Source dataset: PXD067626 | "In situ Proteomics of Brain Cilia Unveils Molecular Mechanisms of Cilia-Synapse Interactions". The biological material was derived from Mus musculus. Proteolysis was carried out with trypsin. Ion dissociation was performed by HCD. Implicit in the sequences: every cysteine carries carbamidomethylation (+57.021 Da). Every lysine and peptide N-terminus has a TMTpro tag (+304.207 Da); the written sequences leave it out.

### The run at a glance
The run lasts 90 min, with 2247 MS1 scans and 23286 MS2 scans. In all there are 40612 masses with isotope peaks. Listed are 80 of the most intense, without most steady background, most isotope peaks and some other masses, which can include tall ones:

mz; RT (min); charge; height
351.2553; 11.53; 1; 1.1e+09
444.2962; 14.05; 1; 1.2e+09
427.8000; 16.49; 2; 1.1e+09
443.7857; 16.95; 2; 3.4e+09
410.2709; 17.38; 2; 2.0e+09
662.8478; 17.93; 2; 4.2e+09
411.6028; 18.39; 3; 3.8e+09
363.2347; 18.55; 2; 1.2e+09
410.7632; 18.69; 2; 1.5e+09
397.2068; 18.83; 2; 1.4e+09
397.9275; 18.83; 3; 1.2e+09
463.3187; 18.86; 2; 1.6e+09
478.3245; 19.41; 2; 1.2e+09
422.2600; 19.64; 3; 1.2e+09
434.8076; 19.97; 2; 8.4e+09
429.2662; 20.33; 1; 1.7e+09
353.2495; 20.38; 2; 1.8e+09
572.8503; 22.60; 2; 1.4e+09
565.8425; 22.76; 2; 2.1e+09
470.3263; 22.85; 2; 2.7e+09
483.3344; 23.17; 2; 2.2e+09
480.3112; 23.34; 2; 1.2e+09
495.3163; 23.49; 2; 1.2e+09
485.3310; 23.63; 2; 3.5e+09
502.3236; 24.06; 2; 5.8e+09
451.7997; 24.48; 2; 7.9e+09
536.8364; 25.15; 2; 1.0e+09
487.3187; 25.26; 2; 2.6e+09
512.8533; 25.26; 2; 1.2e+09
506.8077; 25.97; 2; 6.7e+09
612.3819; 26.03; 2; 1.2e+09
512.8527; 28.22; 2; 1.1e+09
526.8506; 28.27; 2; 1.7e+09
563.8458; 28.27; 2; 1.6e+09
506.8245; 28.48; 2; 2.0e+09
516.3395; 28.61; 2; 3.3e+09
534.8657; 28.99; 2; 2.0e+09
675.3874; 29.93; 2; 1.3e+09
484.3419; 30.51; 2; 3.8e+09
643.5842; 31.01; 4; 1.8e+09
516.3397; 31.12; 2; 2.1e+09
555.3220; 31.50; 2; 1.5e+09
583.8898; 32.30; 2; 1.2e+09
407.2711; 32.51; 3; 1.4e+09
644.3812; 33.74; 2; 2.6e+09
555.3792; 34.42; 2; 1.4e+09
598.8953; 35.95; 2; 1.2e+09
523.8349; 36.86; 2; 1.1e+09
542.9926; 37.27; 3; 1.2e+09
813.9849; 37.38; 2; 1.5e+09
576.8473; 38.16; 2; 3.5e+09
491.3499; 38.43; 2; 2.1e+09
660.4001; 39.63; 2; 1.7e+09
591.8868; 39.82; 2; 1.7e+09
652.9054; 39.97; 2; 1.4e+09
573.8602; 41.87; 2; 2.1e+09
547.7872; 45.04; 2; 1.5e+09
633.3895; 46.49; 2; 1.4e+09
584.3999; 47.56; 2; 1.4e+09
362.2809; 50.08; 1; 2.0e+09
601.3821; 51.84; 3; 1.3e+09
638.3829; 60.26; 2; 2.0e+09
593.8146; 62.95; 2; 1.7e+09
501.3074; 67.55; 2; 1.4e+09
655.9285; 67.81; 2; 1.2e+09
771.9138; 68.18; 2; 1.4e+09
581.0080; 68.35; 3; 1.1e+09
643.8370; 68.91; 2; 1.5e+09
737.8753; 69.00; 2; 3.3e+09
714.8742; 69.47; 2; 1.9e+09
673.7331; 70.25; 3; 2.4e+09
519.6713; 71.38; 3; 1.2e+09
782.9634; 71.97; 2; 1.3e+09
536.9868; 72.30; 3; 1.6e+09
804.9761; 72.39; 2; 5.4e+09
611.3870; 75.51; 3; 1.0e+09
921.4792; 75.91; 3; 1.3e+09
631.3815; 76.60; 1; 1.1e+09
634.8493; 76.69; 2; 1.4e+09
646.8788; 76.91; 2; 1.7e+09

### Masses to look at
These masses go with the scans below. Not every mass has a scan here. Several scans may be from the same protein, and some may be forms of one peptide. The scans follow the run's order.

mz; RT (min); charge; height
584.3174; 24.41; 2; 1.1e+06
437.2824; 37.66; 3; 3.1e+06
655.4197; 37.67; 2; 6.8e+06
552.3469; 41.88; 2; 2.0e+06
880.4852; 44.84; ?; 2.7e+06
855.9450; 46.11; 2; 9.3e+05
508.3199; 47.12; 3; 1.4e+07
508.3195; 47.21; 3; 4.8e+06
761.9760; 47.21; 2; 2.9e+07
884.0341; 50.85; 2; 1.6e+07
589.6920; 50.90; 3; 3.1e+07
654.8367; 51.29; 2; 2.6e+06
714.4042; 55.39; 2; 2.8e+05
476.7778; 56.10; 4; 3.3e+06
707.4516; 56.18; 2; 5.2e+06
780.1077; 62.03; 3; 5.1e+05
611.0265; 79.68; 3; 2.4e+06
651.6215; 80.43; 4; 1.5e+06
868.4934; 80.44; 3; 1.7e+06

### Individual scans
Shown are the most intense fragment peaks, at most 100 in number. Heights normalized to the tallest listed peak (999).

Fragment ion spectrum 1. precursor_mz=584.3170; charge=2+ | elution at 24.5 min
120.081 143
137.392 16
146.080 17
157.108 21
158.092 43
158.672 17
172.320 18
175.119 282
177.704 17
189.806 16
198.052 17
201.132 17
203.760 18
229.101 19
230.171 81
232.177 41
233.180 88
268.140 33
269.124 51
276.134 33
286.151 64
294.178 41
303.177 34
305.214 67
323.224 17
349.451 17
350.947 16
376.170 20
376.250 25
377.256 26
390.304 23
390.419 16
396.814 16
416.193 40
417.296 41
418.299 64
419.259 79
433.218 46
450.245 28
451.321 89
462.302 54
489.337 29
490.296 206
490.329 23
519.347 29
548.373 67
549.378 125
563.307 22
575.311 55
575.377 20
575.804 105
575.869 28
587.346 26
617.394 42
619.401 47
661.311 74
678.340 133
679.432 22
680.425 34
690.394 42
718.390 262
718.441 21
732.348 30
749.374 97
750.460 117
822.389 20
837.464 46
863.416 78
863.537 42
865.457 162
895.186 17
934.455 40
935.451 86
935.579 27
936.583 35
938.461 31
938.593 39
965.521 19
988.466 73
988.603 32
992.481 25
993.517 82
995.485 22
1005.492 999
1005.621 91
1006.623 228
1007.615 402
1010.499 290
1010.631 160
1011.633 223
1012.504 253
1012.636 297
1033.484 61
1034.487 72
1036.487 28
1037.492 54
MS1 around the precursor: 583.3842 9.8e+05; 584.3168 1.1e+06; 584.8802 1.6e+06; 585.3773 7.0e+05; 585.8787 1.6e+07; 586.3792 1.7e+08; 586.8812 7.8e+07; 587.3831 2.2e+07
Top candidate: NAPMFQR
Estimated confidence: 99%
Source protein: Voltage-dependent R-type calcium channel subunit alpha-1E (Cacna1e, Q61290)
Peaks accounted for:
175.119  y1
303.177  y2
450.245  y3
678.340  y5
749.374  y6
419.259  b1
490.296  b2
587.346  b3
718.390  b4
865.457  b5
993.517  b6
157.108  y1-H2O
158.092  y1-NH3
286.151  y2-NH3
433.218  y3-NH3
661.311  y5-NH3
732.348  y6-NH3
462.302  a2
690.394  a4
837.464  a5
965.521  a6
575.311  parent-H2O²⁺
575.804  parent-NH3²⁺
376.170  internal PMF
120.081  Imm-F
305.214  tag ion

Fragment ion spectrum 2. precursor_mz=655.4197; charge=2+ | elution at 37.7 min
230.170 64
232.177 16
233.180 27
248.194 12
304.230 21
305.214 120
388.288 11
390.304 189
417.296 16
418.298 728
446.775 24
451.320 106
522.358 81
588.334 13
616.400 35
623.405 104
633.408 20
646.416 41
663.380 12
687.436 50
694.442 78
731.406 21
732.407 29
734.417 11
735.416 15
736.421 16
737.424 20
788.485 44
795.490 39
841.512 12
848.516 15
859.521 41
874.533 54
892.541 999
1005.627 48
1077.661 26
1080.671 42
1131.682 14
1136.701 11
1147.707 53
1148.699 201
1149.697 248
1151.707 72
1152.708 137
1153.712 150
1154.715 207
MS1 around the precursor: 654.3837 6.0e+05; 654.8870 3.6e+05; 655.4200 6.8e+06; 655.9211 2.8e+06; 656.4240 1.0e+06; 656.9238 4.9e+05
Top candidate: LPTATAK
Estimated confidence: 99%
Source protein: A-type potassium channel modulatory protein DPP6 (Dpp6, Q9Z218)
Peaks accounted for:
451.320  y1
522.358  y2
623.405  y3
694.442  y4
795.490  y5
892.541  y6
446.775  y6²⁺
418.298  b1
616.400  b3
687.436  b4
788.485  b5
859.521  b6
874.533  y6-H2O
841.512  b6-H2O
390.304  a1
646.416  parent-H2O²⁺
305.214  tag ion

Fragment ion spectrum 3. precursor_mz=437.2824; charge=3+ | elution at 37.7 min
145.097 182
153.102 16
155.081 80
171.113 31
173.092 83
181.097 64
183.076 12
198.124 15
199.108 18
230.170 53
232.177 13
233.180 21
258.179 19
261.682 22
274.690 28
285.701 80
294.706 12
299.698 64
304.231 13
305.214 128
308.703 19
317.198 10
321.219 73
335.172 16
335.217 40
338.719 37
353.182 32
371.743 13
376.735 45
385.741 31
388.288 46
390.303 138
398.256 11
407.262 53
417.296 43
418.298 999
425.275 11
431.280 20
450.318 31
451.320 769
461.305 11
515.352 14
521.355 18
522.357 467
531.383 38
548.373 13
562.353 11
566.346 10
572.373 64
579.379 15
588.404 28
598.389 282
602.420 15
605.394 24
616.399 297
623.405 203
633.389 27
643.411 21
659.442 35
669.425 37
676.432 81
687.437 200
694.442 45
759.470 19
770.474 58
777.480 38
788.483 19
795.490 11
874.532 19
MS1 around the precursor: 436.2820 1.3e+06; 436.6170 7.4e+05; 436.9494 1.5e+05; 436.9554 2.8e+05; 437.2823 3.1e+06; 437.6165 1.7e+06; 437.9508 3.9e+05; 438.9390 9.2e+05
Same neutral mass as scan 2, at another charge and at about the same time. The peaks in common include scan 2's b3, b4, b5, y1, y2, y3, y4 and y5.
Top candidate: LPTATAK
Estimated confidence: 99%
Source protein: A-type potassium channel modulatory protein DPP6 (Dpp6, Q9Z218)
Peaks accounted for:
451.320  y1
522.357  y2
261.682  y2²⁺
623.405  y3
694.442  y4
795.490  y5
418.298  b1
515.352  b2
616.399  b3
687.437  b4
788.483  b5
605.394  y3-H2O
676.432  y4-H2O
338.719  y4-H2O²⁺
777.480  y5-H2O
874.532  y6-H2O
598.389  b3-H2O
669.425  b4-H2O
770.474  b5-H2O
390.303  a1
588.404  a3
659.442  a4
431.280  parent-H2O³⁺
145.097  internal TA-CO
155.081  internal TA-H2O
171.113  internal PT-CO
173.092  internal TA
181.097  internal PT-H2O
199.108  internal PT
305.214  tag ion

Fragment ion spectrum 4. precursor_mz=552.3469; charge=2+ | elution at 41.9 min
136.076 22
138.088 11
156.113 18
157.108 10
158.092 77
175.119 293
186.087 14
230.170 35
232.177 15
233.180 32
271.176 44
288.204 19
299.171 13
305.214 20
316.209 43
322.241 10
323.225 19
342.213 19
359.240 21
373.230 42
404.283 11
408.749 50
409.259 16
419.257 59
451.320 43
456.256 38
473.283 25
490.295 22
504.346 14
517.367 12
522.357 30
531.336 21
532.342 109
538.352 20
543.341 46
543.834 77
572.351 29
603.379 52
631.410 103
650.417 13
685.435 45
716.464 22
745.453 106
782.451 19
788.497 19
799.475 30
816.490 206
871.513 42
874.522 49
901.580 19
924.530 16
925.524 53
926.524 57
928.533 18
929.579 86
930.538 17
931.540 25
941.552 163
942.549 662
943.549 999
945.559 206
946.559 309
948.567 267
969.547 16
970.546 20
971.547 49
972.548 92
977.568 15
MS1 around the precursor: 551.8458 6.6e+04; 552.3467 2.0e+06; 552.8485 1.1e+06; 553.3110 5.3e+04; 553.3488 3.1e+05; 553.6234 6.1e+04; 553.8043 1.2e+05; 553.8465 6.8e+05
Top candidate: NLVNALR
Estimated confidence: 99%
Source protein: Connector enhancer of kinase suppressor of ras 2 (Cnksr2, Q80YA9)
Peaks accounted for:
175.119  y1
288.204  y2
359.240  y3
473.283  y4
572.351  y5
685.435  y6
419.257  b1
532.342  b2
631.410  b3
745.453  b4
816.490  b5
929.579  b6
157.108  y1-H2O
158.092  y1-NH3
271.176  y2-NH3
342.213  y3-NH3
456.256  y4-NH3
504.346  a2
788.497  a5
901.580  a6
543.341  parent-H2O²⁺
543.834  parent-NH3²⁺
299.171  internal NAL
305.214  tag ion

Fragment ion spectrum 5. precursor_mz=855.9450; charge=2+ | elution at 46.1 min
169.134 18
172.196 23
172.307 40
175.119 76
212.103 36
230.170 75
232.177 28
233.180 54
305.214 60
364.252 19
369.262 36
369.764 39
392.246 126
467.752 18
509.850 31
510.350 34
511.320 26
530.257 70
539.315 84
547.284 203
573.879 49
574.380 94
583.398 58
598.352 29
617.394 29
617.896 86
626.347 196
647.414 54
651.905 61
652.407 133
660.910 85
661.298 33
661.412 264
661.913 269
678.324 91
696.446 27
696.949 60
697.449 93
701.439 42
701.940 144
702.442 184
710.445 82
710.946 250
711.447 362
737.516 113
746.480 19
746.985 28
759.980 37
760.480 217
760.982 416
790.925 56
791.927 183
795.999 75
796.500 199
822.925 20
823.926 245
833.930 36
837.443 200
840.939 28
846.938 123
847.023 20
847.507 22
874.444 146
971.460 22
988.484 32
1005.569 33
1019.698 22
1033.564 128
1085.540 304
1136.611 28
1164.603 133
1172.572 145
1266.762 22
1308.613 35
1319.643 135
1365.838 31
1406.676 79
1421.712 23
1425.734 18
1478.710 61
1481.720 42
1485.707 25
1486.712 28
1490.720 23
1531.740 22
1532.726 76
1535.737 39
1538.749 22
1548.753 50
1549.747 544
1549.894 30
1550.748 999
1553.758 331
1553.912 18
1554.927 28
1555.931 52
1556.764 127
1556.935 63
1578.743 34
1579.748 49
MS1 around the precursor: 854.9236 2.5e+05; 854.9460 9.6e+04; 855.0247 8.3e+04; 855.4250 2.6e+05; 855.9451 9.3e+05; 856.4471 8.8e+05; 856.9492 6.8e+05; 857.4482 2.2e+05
Top candidate: SFSPNPVMPSTSR
Estimated confidence: 99%
Source protein: Serine/threonine-protein phosphatase 4 regulatory subunit 4 (Ppp4r4, Q8C0Y0)
Peaks accounted for:
175.119  y1
547.284  y5
678.324  y6
874.444  y8
988.484  y9
1085.540  y10
1172.572  y11
1319.643  y12
392.246  b1
539.315  b2
626.347  b3
837.443  b5
1033.564  b7
1164.603  b8
530.257  y5-NH3
661.298  y6-NH3
971.460  y9-NH3
364.252  a1
511.320  a2
598.352  a3
1005.569  a7
1136.611  a8
846.938  parent-H2O²⁺
305.214  tag ion

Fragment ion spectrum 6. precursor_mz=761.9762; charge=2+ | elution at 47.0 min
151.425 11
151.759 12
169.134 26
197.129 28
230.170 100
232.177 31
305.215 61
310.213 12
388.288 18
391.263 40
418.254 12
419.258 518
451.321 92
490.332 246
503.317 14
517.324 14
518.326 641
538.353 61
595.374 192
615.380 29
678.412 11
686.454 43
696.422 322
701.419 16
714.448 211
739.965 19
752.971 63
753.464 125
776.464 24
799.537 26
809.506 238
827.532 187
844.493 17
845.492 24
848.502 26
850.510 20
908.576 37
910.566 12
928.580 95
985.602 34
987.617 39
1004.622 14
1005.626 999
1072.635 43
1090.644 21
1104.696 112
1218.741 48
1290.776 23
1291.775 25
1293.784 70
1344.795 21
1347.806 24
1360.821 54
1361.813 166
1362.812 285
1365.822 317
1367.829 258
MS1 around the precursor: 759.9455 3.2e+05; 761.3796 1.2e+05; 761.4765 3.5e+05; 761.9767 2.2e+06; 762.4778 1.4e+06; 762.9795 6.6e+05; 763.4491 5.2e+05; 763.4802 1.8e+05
Top candidate: NVPVITGSK
Estimated confidence: 99%
Source protein: Prohibitin 1 (Phb1, P67778)
Peaks accounted for:
451.321  y1
538.353  y2
595.374  y3
696.422  y4
809.506  y5
908.576  y6
1005.626  y7
503.317  y7²⁺
1104.696  y8
419.258  b1
518.326  b2
615.380  b3
714.448  b4
827.532  b5
928.580  b6
985.602  b7
1072.635  b8
678.412  y4-H2O
987.617  y7-H2O
910.566  b6-H2O
391.263  a1
490.332  a2
686.454  a4
799.537  a5
752.971  parent-H2O²⁺
753.464  parent-NH3²⁺
169.134  internal VP-CO
197.129  internal VP
310.213  internal PVI
305.215  tag ion

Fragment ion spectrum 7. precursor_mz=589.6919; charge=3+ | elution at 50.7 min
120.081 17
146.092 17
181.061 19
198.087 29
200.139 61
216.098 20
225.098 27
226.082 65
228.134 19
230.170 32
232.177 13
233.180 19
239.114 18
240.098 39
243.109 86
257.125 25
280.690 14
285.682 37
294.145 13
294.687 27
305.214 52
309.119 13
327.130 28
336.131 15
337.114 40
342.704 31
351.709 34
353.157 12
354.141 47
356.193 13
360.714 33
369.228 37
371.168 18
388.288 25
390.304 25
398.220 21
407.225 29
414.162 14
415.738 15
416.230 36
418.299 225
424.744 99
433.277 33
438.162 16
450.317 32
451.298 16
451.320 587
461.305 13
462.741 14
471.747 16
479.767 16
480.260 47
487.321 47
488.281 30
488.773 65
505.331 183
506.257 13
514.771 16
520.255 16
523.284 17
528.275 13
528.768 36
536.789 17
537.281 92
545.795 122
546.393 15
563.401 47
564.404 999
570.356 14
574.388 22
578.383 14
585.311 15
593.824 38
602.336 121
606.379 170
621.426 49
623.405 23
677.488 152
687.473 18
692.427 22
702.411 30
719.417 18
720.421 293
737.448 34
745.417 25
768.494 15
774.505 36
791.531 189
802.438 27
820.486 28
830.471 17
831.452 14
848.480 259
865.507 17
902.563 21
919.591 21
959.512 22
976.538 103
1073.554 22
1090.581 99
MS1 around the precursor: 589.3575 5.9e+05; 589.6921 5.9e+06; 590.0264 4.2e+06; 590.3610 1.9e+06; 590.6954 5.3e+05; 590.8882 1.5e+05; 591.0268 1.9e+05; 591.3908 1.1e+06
Top candidate: LSTNQQNILK
Estimated confidence: 99%
Source protein: Transmembrane protein 33 (Tmem33, Q9CR67)
Peaks accounted for:
451.320  y1
564.404  y2
677.488  y3
791.531  y4
919.591  y5
418.299  b1
505.331  b2
606.379  b3
720.421  b4
848.480  b5
976.538  b6
1090.581  b7
546.393  y2-H2O
774.505  y4-NH3
902.563  y5-NH3
487.321  b2-H2O
702.411  b4-H2O
830.471  b5-H2O
831.452  b5-NH3
959.512  b6-NH3
1073.554  b7-NH3
390.304  a1
578.383  a3
692.427  a4
820.486  a5
198.087  internal TN-H2O
200.139  internal NI-CO
216.098  internal TN
228.134  internal NI
243.109  internal NQ
257.125  internal QQ
356.193  internal QNI
371.168  internal NQQ
305.214  tag ion
Another precursor seems to contribute: QPSQGPTFGIK/3 at m/z 590.01, with y3 621.426, b4 745.417, y4 768.494, b5 802.438

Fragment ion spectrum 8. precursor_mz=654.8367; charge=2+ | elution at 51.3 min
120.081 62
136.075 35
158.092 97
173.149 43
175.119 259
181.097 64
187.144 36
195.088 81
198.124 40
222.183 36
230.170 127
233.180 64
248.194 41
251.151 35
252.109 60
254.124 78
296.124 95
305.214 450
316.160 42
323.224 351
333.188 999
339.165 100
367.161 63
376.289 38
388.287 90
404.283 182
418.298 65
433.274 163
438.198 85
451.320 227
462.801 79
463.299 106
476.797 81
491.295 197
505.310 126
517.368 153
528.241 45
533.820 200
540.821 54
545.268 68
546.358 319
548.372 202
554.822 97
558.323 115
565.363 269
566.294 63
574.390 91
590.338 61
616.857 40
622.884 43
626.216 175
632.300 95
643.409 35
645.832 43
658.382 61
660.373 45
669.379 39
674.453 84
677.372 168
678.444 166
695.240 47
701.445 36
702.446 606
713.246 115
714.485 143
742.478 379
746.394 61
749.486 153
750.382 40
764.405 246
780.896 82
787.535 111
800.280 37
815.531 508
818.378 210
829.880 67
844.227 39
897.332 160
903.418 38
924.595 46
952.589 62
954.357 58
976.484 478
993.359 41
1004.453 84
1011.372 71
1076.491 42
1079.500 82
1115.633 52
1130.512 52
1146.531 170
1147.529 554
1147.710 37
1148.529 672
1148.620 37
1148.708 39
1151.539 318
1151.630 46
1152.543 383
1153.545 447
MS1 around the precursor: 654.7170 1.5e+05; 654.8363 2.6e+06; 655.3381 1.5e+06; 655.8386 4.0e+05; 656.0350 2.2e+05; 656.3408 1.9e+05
Top candidate: WWSPDGTR
Estimated confidence: 95%
Source protein: A-type potassium channel modulatory protein DPP6 (Dpp6, Q9Z218)
Peaks accounted for:
175.119  y1
333.188  y3
545.268  y5
632.300  y6
818.378  y7
491.295  b1
677.372  b2
764.405  b3
976.484  b5
158.092  y1-NH3
316.160  y3-NH3
528.241  y5-NH3
746.394  b3-H2O
463.299  a1
645.832  parent-H2O²⁺
305.214  tag ion

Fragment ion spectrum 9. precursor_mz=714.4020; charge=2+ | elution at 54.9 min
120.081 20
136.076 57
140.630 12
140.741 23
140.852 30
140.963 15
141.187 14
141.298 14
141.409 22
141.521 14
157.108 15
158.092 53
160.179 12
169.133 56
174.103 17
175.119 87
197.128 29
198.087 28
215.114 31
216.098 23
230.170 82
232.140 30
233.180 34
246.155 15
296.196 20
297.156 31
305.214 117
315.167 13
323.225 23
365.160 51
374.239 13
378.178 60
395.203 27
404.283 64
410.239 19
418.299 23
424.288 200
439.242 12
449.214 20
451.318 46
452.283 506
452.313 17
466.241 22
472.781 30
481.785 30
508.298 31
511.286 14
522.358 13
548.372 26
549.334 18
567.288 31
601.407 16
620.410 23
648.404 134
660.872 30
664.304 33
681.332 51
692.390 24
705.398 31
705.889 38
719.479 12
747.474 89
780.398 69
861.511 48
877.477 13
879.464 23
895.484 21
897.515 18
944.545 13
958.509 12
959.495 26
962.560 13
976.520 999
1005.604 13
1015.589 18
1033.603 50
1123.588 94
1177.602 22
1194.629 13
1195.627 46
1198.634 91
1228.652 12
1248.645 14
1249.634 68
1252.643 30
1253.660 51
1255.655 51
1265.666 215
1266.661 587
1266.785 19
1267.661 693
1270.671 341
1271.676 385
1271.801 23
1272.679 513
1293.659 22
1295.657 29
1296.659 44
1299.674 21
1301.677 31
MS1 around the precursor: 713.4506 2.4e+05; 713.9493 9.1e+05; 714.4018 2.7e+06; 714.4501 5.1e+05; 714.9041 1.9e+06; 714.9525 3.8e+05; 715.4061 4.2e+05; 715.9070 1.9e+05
Top candidate: FPVVNTAYGR
Estimated confidence: 99%
Source protein: Neuroligin-2 (Nlgn2, Q69ZK9)
Peaks accounted for:
175.119  y1
232.140  y2
395.203  y3
466.241  y4
567.288  y5
681.332  y6
780.398  y7
879.464  y8
976.520  y9
452.283  b1
549.334  b2
648.404  b3
747.474  b4
861.511  b5
962.560  b6
1033.603  b7
157.108  y1-H2O
158.092  y1-NH3
215.114  y2-NH3
378.178  y3-NH3
449.214  y4-NH3
664.304  y6-NH3
958.509  y9-H2O
959.495  y9-NH3
944.545  b6-H2O
1015.589  b7-H2O
424.288  a1
620.410  a3
719.479  a4
1005.604  a7
705.398  parent-H2O²⁺
705.889  parent-NH3²⁺
296.196  internal PVV
297.156  internal VNT-H2O
315.167  internal VNT
410.239  internal PVVN
511.286  internal PVVNT
120.081  Imm-F
136.076  Imm-Y
305.214  tag ion

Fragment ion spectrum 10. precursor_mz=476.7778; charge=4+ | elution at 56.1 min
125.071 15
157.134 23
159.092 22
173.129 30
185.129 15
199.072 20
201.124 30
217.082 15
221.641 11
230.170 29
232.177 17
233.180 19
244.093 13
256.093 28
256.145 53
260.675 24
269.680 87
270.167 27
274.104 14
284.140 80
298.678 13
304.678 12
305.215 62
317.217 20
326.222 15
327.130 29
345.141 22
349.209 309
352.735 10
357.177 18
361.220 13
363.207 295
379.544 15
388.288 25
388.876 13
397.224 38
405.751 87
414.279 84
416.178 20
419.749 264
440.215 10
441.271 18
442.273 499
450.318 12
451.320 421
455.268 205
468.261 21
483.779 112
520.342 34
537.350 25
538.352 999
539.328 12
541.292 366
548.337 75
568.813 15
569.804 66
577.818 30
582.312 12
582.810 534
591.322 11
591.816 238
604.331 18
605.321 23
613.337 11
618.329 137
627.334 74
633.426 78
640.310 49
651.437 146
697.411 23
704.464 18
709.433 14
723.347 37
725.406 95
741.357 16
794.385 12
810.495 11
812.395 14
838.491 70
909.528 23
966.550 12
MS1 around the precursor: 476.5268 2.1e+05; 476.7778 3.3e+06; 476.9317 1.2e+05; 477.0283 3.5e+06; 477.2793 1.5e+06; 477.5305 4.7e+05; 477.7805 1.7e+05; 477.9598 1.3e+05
Top candidate: HPWIAGDTALSK
Estimated confidence: 99%
Source protein: Calcium/calmodulin-dependent protein kinase type 1D (Camk1d, Q8BW96)
Peaks accounted for:
451.320  y1
538.352  y2
269.680  y2²⁺
651.437  y3
326.222  y3²⁺
442.273  b1
221.641  b1²⁺
539.328  b2
270.167  b2²⁺
725.406  b3
363.207  b3²⁺
838.491  b4
419.749  b4²⁺
909.528  b5
455.268  b5²⁺
966.550  b6
483.779  b6²⁺
541.292  b7²⁺
591.816  b8²⁺
627.334  b9²⁺
520.342  y2-H2O
260.675  y2-H2O²⁺
633.426  y3-H2O
317.217  y3-H2O²⁺
704.464  y4-H2O
352.735  y4-H2O²⁺
582.810  b8-H2O²⁺
618.329  b9-H2O²⁺
414.279  a1
697.411  a3
810.495  a4
157.134  internal IA-CO
173.129  internal LS-CO
185.129  internal IA
199.072  internal DT-H2O
201.124  internal LS
217.082  internal DT
244.093  internal AGD
256.093  internal GDT-H2O
256.145  internal PW-CO
274.104  internal GDT
284.140  internal PW
345.141  internal AGDT
357.177  internal IAGD
397.224  internal PWI
468.261  internal PWIA
640.310  internal PWIAGD
159.092  Imm-W
305.215  tag ion

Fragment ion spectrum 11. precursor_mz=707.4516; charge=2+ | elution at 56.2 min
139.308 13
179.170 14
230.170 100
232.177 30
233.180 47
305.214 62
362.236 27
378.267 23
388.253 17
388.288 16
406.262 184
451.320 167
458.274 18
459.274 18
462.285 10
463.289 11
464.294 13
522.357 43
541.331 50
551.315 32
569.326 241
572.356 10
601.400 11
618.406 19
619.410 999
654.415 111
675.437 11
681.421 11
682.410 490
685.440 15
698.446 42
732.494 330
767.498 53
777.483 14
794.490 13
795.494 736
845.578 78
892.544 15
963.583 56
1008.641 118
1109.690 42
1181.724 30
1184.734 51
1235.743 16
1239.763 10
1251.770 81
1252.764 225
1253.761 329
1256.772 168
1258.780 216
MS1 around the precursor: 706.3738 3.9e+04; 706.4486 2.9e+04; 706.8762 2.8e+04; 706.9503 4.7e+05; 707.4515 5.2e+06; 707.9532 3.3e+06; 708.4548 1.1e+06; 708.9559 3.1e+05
Top candidate: TYILPAK
Estimated confidence: 99%
Source protein: A-type potassium channel modulatory protein DPP6 (Dpp6, Q9Z218)
Peaks accounted for:
451.320  y1
522.357  y2
619.410  y3
732.494  y4
845.578  y5
1008.641  y6
406.262  b1
569.326  b2
682.410  b3
795.494  b4
892.544  b5
963.583  b6
601.400  y3-H2O
551.315  b2-H2O
777.483  b4-H2O
378.267  a1
541.331  a2
654.415  a3
767.498  a4
698.446  parent-H2O²⁺
305.214  tag ion

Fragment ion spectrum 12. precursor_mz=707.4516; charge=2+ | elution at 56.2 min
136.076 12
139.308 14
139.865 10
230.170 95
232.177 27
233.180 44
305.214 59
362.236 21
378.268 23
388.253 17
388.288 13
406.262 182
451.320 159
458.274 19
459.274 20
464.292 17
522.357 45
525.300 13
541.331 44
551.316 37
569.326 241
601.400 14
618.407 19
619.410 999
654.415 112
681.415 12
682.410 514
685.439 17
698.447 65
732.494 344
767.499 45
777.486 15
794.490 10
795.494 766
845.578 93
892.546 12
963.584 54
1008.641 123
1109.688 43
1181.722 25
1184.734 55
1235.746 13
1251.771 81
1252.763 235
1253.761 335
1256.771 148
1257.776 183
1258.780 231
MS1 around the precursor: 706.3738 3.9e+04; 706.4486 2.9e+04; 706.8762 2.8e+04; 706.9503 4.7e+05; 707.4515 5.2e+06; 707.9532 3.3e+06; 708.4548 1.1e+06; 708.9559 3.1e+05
Same precursor as scan 11 and at about the same time. The peaks in common include scan 11's b5, b6, y1, y2, y3, y4, y5 and y6.
Top candidate: TYILPAK
Estimated confidence: 99%
Source protein: A-type potassium channel modulatory protein DPP6 (Dpp6, Q9Z218)
Peaks accounted for:
451.320  y1
522.357  y2
619.410  y3
732.494  y4
845.578  y5
1008.641  y6
406.262  b1
569.326  b2
682.410  b3
795.494  b4
892.546  b5
963.584  b6
601.400  y3-H2O
551.316  b2-H2O
777.486  b4-H2O
378.268  a1
541.331  a2
654.415  a3
767.499  a4
698.447  parent-H2O²⁺
136.076  Imm-Y
305.214  tag ion

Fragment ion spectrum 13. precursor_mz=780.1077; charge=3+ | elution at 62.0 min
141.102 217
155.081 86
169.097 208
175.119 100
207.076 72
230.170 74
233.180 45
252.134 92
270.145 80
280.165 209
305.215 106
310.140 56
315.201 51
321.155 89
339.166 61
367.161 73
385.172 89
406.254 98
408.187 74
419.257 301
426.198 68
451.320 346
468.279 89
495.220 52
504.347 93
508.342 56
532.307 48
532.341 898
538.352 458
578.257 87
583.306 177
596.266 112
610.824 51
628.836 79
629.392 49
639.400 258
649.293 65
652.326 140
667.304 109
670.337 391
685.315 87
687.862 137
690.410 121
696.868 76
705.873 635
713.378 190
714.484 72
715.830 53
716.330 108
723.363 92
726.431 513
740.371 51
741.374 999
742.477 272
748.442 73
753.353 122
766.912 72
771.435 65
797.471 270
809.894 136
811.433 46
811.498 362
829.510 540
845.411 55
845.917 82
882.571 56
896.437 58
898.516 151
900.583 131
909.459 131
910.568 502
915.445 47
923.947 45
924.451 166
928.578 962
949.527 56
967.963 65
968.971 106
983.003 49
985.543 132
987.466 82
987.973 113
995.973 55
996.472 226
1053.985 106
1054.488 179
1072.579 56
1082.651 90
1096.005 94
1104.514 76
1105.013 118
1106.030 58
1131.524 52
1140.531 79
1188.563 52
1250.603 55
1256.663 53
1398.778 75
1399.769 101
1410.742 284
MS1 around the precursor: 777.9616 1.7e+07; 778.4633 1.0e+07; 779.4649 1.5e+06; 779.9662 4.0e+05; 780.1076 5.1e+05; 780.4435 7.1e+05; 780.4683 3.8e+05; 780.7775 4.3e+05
Top candidate: NLPISVPGPSSSTASTSK
Estimated confidence: 99%
Source protein: Serine/threonine-protein phosphatase 4 regulatory subunit 4 (Ppp4r4, Q8C0Y0)
Peaks accounted for:
451.320  y1
538.352  y2
639.400  y3
726.431  y4
797.471  y5
898.516  y6
985.543  y7
1072.579  y8
1256.663  y10
628.836  y10²⁺
1410.742  y12
705.873  y12²⁺
419.257  b1
532.341  b2
629.392  b3
742.477  b4
829.510  b5
928.578  b6
1082.651  b8
696.868  y12-H2O²⁺
811.498  b5-H2O
910.568  b6-H2O
504.347  a2
714.484  a4
900.583  a6
155.081  internal PG
252.134  internal PGP
339.166  internal PGPS
426.198  internal PGPSS
305.215  tag ion

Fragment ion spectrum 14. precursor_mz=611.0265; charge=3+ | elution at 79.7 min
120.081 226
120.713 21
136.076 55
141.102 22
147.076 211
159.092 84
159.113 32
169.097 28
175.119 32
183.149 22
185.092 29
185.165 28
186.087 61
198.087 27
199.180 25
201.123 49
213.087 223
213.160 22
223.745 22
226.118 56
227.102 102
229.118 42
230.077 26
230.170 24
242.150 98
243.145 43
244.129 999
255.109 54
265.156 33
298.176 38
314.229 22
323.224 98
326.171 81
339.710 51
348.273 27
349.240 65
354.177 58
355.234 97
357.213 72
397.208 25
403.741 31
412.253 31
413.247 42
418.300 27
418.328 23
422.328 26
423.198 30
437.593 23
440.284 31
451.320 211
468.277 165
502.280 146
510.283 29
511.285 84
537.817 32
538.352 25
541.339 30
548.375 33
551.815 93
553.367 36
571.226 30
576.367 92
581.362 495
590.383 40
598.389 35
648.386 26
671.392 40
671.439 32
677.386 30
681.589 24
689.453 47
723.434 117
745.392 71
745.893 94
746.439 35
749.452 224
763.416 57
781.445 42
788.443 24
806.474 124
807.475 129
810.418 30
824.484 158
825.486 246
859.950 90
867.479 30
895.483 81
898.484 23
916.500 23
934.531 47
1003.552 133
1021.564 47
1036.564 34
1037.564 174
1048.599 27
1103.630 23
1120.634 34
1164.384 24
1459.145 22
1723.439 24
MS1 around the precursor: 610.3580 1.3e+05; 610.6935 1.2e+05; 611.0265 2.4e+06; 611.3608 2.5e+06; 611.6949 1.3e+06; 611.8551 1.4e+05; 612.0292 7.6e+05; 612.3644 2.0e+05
Top candidate: YLPAGQSVLLQLPQ
Estimated confidence: 99%
Source protein: Prohibitin 1 (Phb1, P67778)
Peaks accounted for:
147.076  y1
244.129  y2
357.213  y3
468.277  b1
581.362  b2
749.452  b4
806.474  b5
934.531  b6
1021.564  b7
1120.634  b8
226.118  y2-H2O
227.102  y2-NH3
1003.552  b7-H2O
440.284  a1
553.367  a2
354.177  internal PAGQ
355.234  internal LLQ
136.076  Imm-Y
807.475  b5 isotope

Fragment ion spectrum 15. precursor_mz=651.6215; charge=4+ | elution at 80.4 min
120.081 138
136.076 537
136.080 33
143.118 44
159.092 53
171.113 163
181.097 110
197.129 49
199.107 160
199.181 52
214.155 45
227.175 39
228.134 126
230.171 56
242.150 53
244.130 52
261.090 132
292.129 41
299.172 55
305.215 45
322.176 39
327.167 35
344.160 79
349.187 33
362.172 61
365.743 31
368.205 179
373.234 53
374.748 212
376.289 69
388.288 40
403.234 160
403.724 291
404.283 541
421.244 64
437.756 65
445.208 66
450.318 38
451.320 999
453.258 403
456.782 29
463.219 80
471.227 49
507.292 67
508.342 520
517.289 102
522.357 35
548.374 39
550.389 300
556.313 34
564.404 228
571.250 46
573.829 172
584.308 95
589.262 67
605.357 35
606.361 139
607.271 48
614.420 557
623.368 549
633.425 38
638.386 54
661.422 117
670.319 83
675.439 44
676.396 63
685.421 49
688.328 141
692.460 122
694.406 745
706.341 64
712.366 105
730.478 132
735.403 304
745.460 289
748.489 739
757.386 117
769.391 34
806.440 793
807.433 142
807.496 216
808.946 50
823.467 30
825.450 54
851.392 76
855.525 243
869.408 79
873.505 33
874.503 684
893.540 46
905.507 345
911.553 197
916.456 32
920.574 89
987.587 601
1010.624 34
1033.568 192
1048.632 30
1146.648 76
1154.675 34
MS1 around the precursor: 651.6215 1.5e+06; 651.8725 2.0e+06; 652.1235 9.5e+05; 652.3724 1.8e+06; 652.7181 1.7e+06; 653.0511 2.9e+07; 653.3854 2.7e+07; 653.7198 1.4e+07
Top candidate: VPLMELPTYTGSVYPTVK
Estimated confidence: 99%
Source protein: A-type potassium channel modulatory protein DPP6 (Dpp6, Q9Z218)
Peaks accounted for:
451.320  y1
550.389  y2
748.489  y4
374.748  y4²⁺
911.553  y5
1010.624  y6
1154.675  y8
808.946  y12²⁺
404.283  b1
614.420  b3
745.460  b4
874.503  b5
987.587  b6
633.425  y3-H2O
730.478  y4-H2O
365.743  y4-H2O²⁺
893.540  y5-H2O
376.289  a1
244.130  internal GSV
344.160  internal PTY-H2O
362.172  internal PTY
463.219  internal PTYT
471.227  internal PLME
584.308  internal PLMEL
607.271  internal PTYTGS
136.076  Imm-Y
305.215  tag ion

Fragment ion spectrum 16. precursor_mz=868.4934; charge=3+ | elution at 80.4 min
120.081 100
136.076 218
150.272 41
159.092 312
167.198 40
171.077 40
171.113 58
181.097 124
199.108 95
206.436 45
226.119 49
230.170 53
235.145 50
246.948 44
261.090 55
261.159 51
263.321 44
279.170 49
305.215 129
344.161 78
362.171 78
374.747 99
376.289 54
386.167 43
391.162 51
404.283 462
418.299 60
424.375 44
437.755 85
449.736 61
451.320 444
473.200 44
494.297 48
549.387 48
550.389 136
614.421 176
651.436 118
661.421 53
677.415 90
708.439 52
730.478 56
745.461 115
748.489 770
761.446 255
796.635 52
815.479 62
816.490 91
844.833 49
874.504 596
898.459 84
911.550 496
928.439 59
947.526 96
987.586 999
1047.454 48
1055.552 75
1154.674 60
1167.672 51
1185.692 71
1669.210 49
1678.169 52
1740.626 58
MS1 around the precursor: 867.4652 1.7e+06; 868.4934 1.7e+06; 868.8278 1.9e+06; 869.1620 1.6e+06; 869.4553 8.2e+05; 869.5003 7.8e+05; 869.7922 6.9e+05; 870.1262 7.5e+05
Same neutral mass as scan 15, in a different charge state and at about the same time. Recurring here: that scan's b5, b6, y1, y2, y4, y4²⁺, y5 and y8.
Top candidate: VPLMELPTYTGSVYPTVK
Estimated confidence: 99%
Source protein: A-type potassium channel modulatory protein DPP6 (Dpp6, Q9Z218)
Peaks accounted for:
451.320  y1
550.389  y2
651.436  y3
748.489  y4
374.747  y4²⁺
911.550  y5
1154.674  y8
404.283  b1
614.421  b3
745.461  b4
874.504  b5
987.586  b6
1185.692  b8
730.478  y4-H2O
1167.672  b8-H2O
376.289  a1
171.113  internal PT-CO
181.097  internal PT-H2O
199.108  internal PT
261.090  internal ME
344.161  internal PTY-H2O
362.171  internal PTY
136.076  Imm-Y
305.215  tag ion

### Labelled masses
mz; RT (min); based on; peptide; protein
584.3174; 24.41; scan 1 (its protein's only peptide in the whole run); NAPMFQR; Cacna1e (rests on one peptide)
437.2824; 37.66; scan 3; LPTATAK; Dpp6
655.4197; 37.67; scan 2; LPTATAK; Dpp6
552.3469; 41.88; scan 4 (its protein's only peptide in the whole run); NLVNALR; Cnksr2 (rests on one peptide)
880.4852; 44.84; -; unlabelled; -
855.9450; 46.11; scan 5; SFSPNPVMPSTSR; Ppp4r4
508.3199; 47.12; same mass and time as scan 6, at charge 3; NVPVITGSK; Phb1
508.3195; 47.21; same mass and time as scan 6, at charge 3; NVPVITGSK; Phb1
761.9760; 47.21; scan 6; NVPVITGSK; Phb1
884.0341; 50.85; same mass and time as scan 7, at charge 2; LSTNQQNILK; Tmem33
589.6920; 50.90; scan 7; LSTNQQNILK; Tmem33
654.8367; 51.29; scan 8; WWSPDGTR; Dpp6
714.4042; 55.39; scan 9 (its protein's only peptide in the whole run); FPVVNTAYGR; Nlgn2 (rests on one peptide)
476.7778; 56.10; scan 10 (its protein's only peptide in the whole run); HPWIAGDTALSK; Camk1d (rests on one peptide)
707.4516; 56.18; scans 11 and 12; TYILPAK; Dpp6
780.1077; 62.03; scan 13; NLPISVPGPSSSTASTSK; Ppp4r4
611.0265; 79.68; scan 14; YLPAGQSVLLQLPQ; Phb1
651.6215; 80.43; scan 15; VPLMELPTYTGSVYPTVK; Dpp6
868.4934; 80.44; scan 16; VPLMELPTYTGSVYPTVK; Dpp6

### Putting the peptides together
- Scans 2, 3, 8, 11, 12, 15 and 16: 4 peptides of A-type potassium channel modulatory protein DPP6 (Dpp6, Q9Z218). These scans cover residues 244-251, 262-279, 658-664 and 792-798 of its 804 residues.
- Scans 5 and 13: 2 peptides of Serine/threonine-protein phosphatase 4 regulatory subunit 4 (Ppp4r4, Q8C0Y0). These scans cover residues 748-765 and 833-845 of its 875 residues.
- Scans 6 and 14: 2 peptides of Prohibitin 1 (Phb1, P67778). These scans cover residues 75-83 and 259-272 of its 272 residues.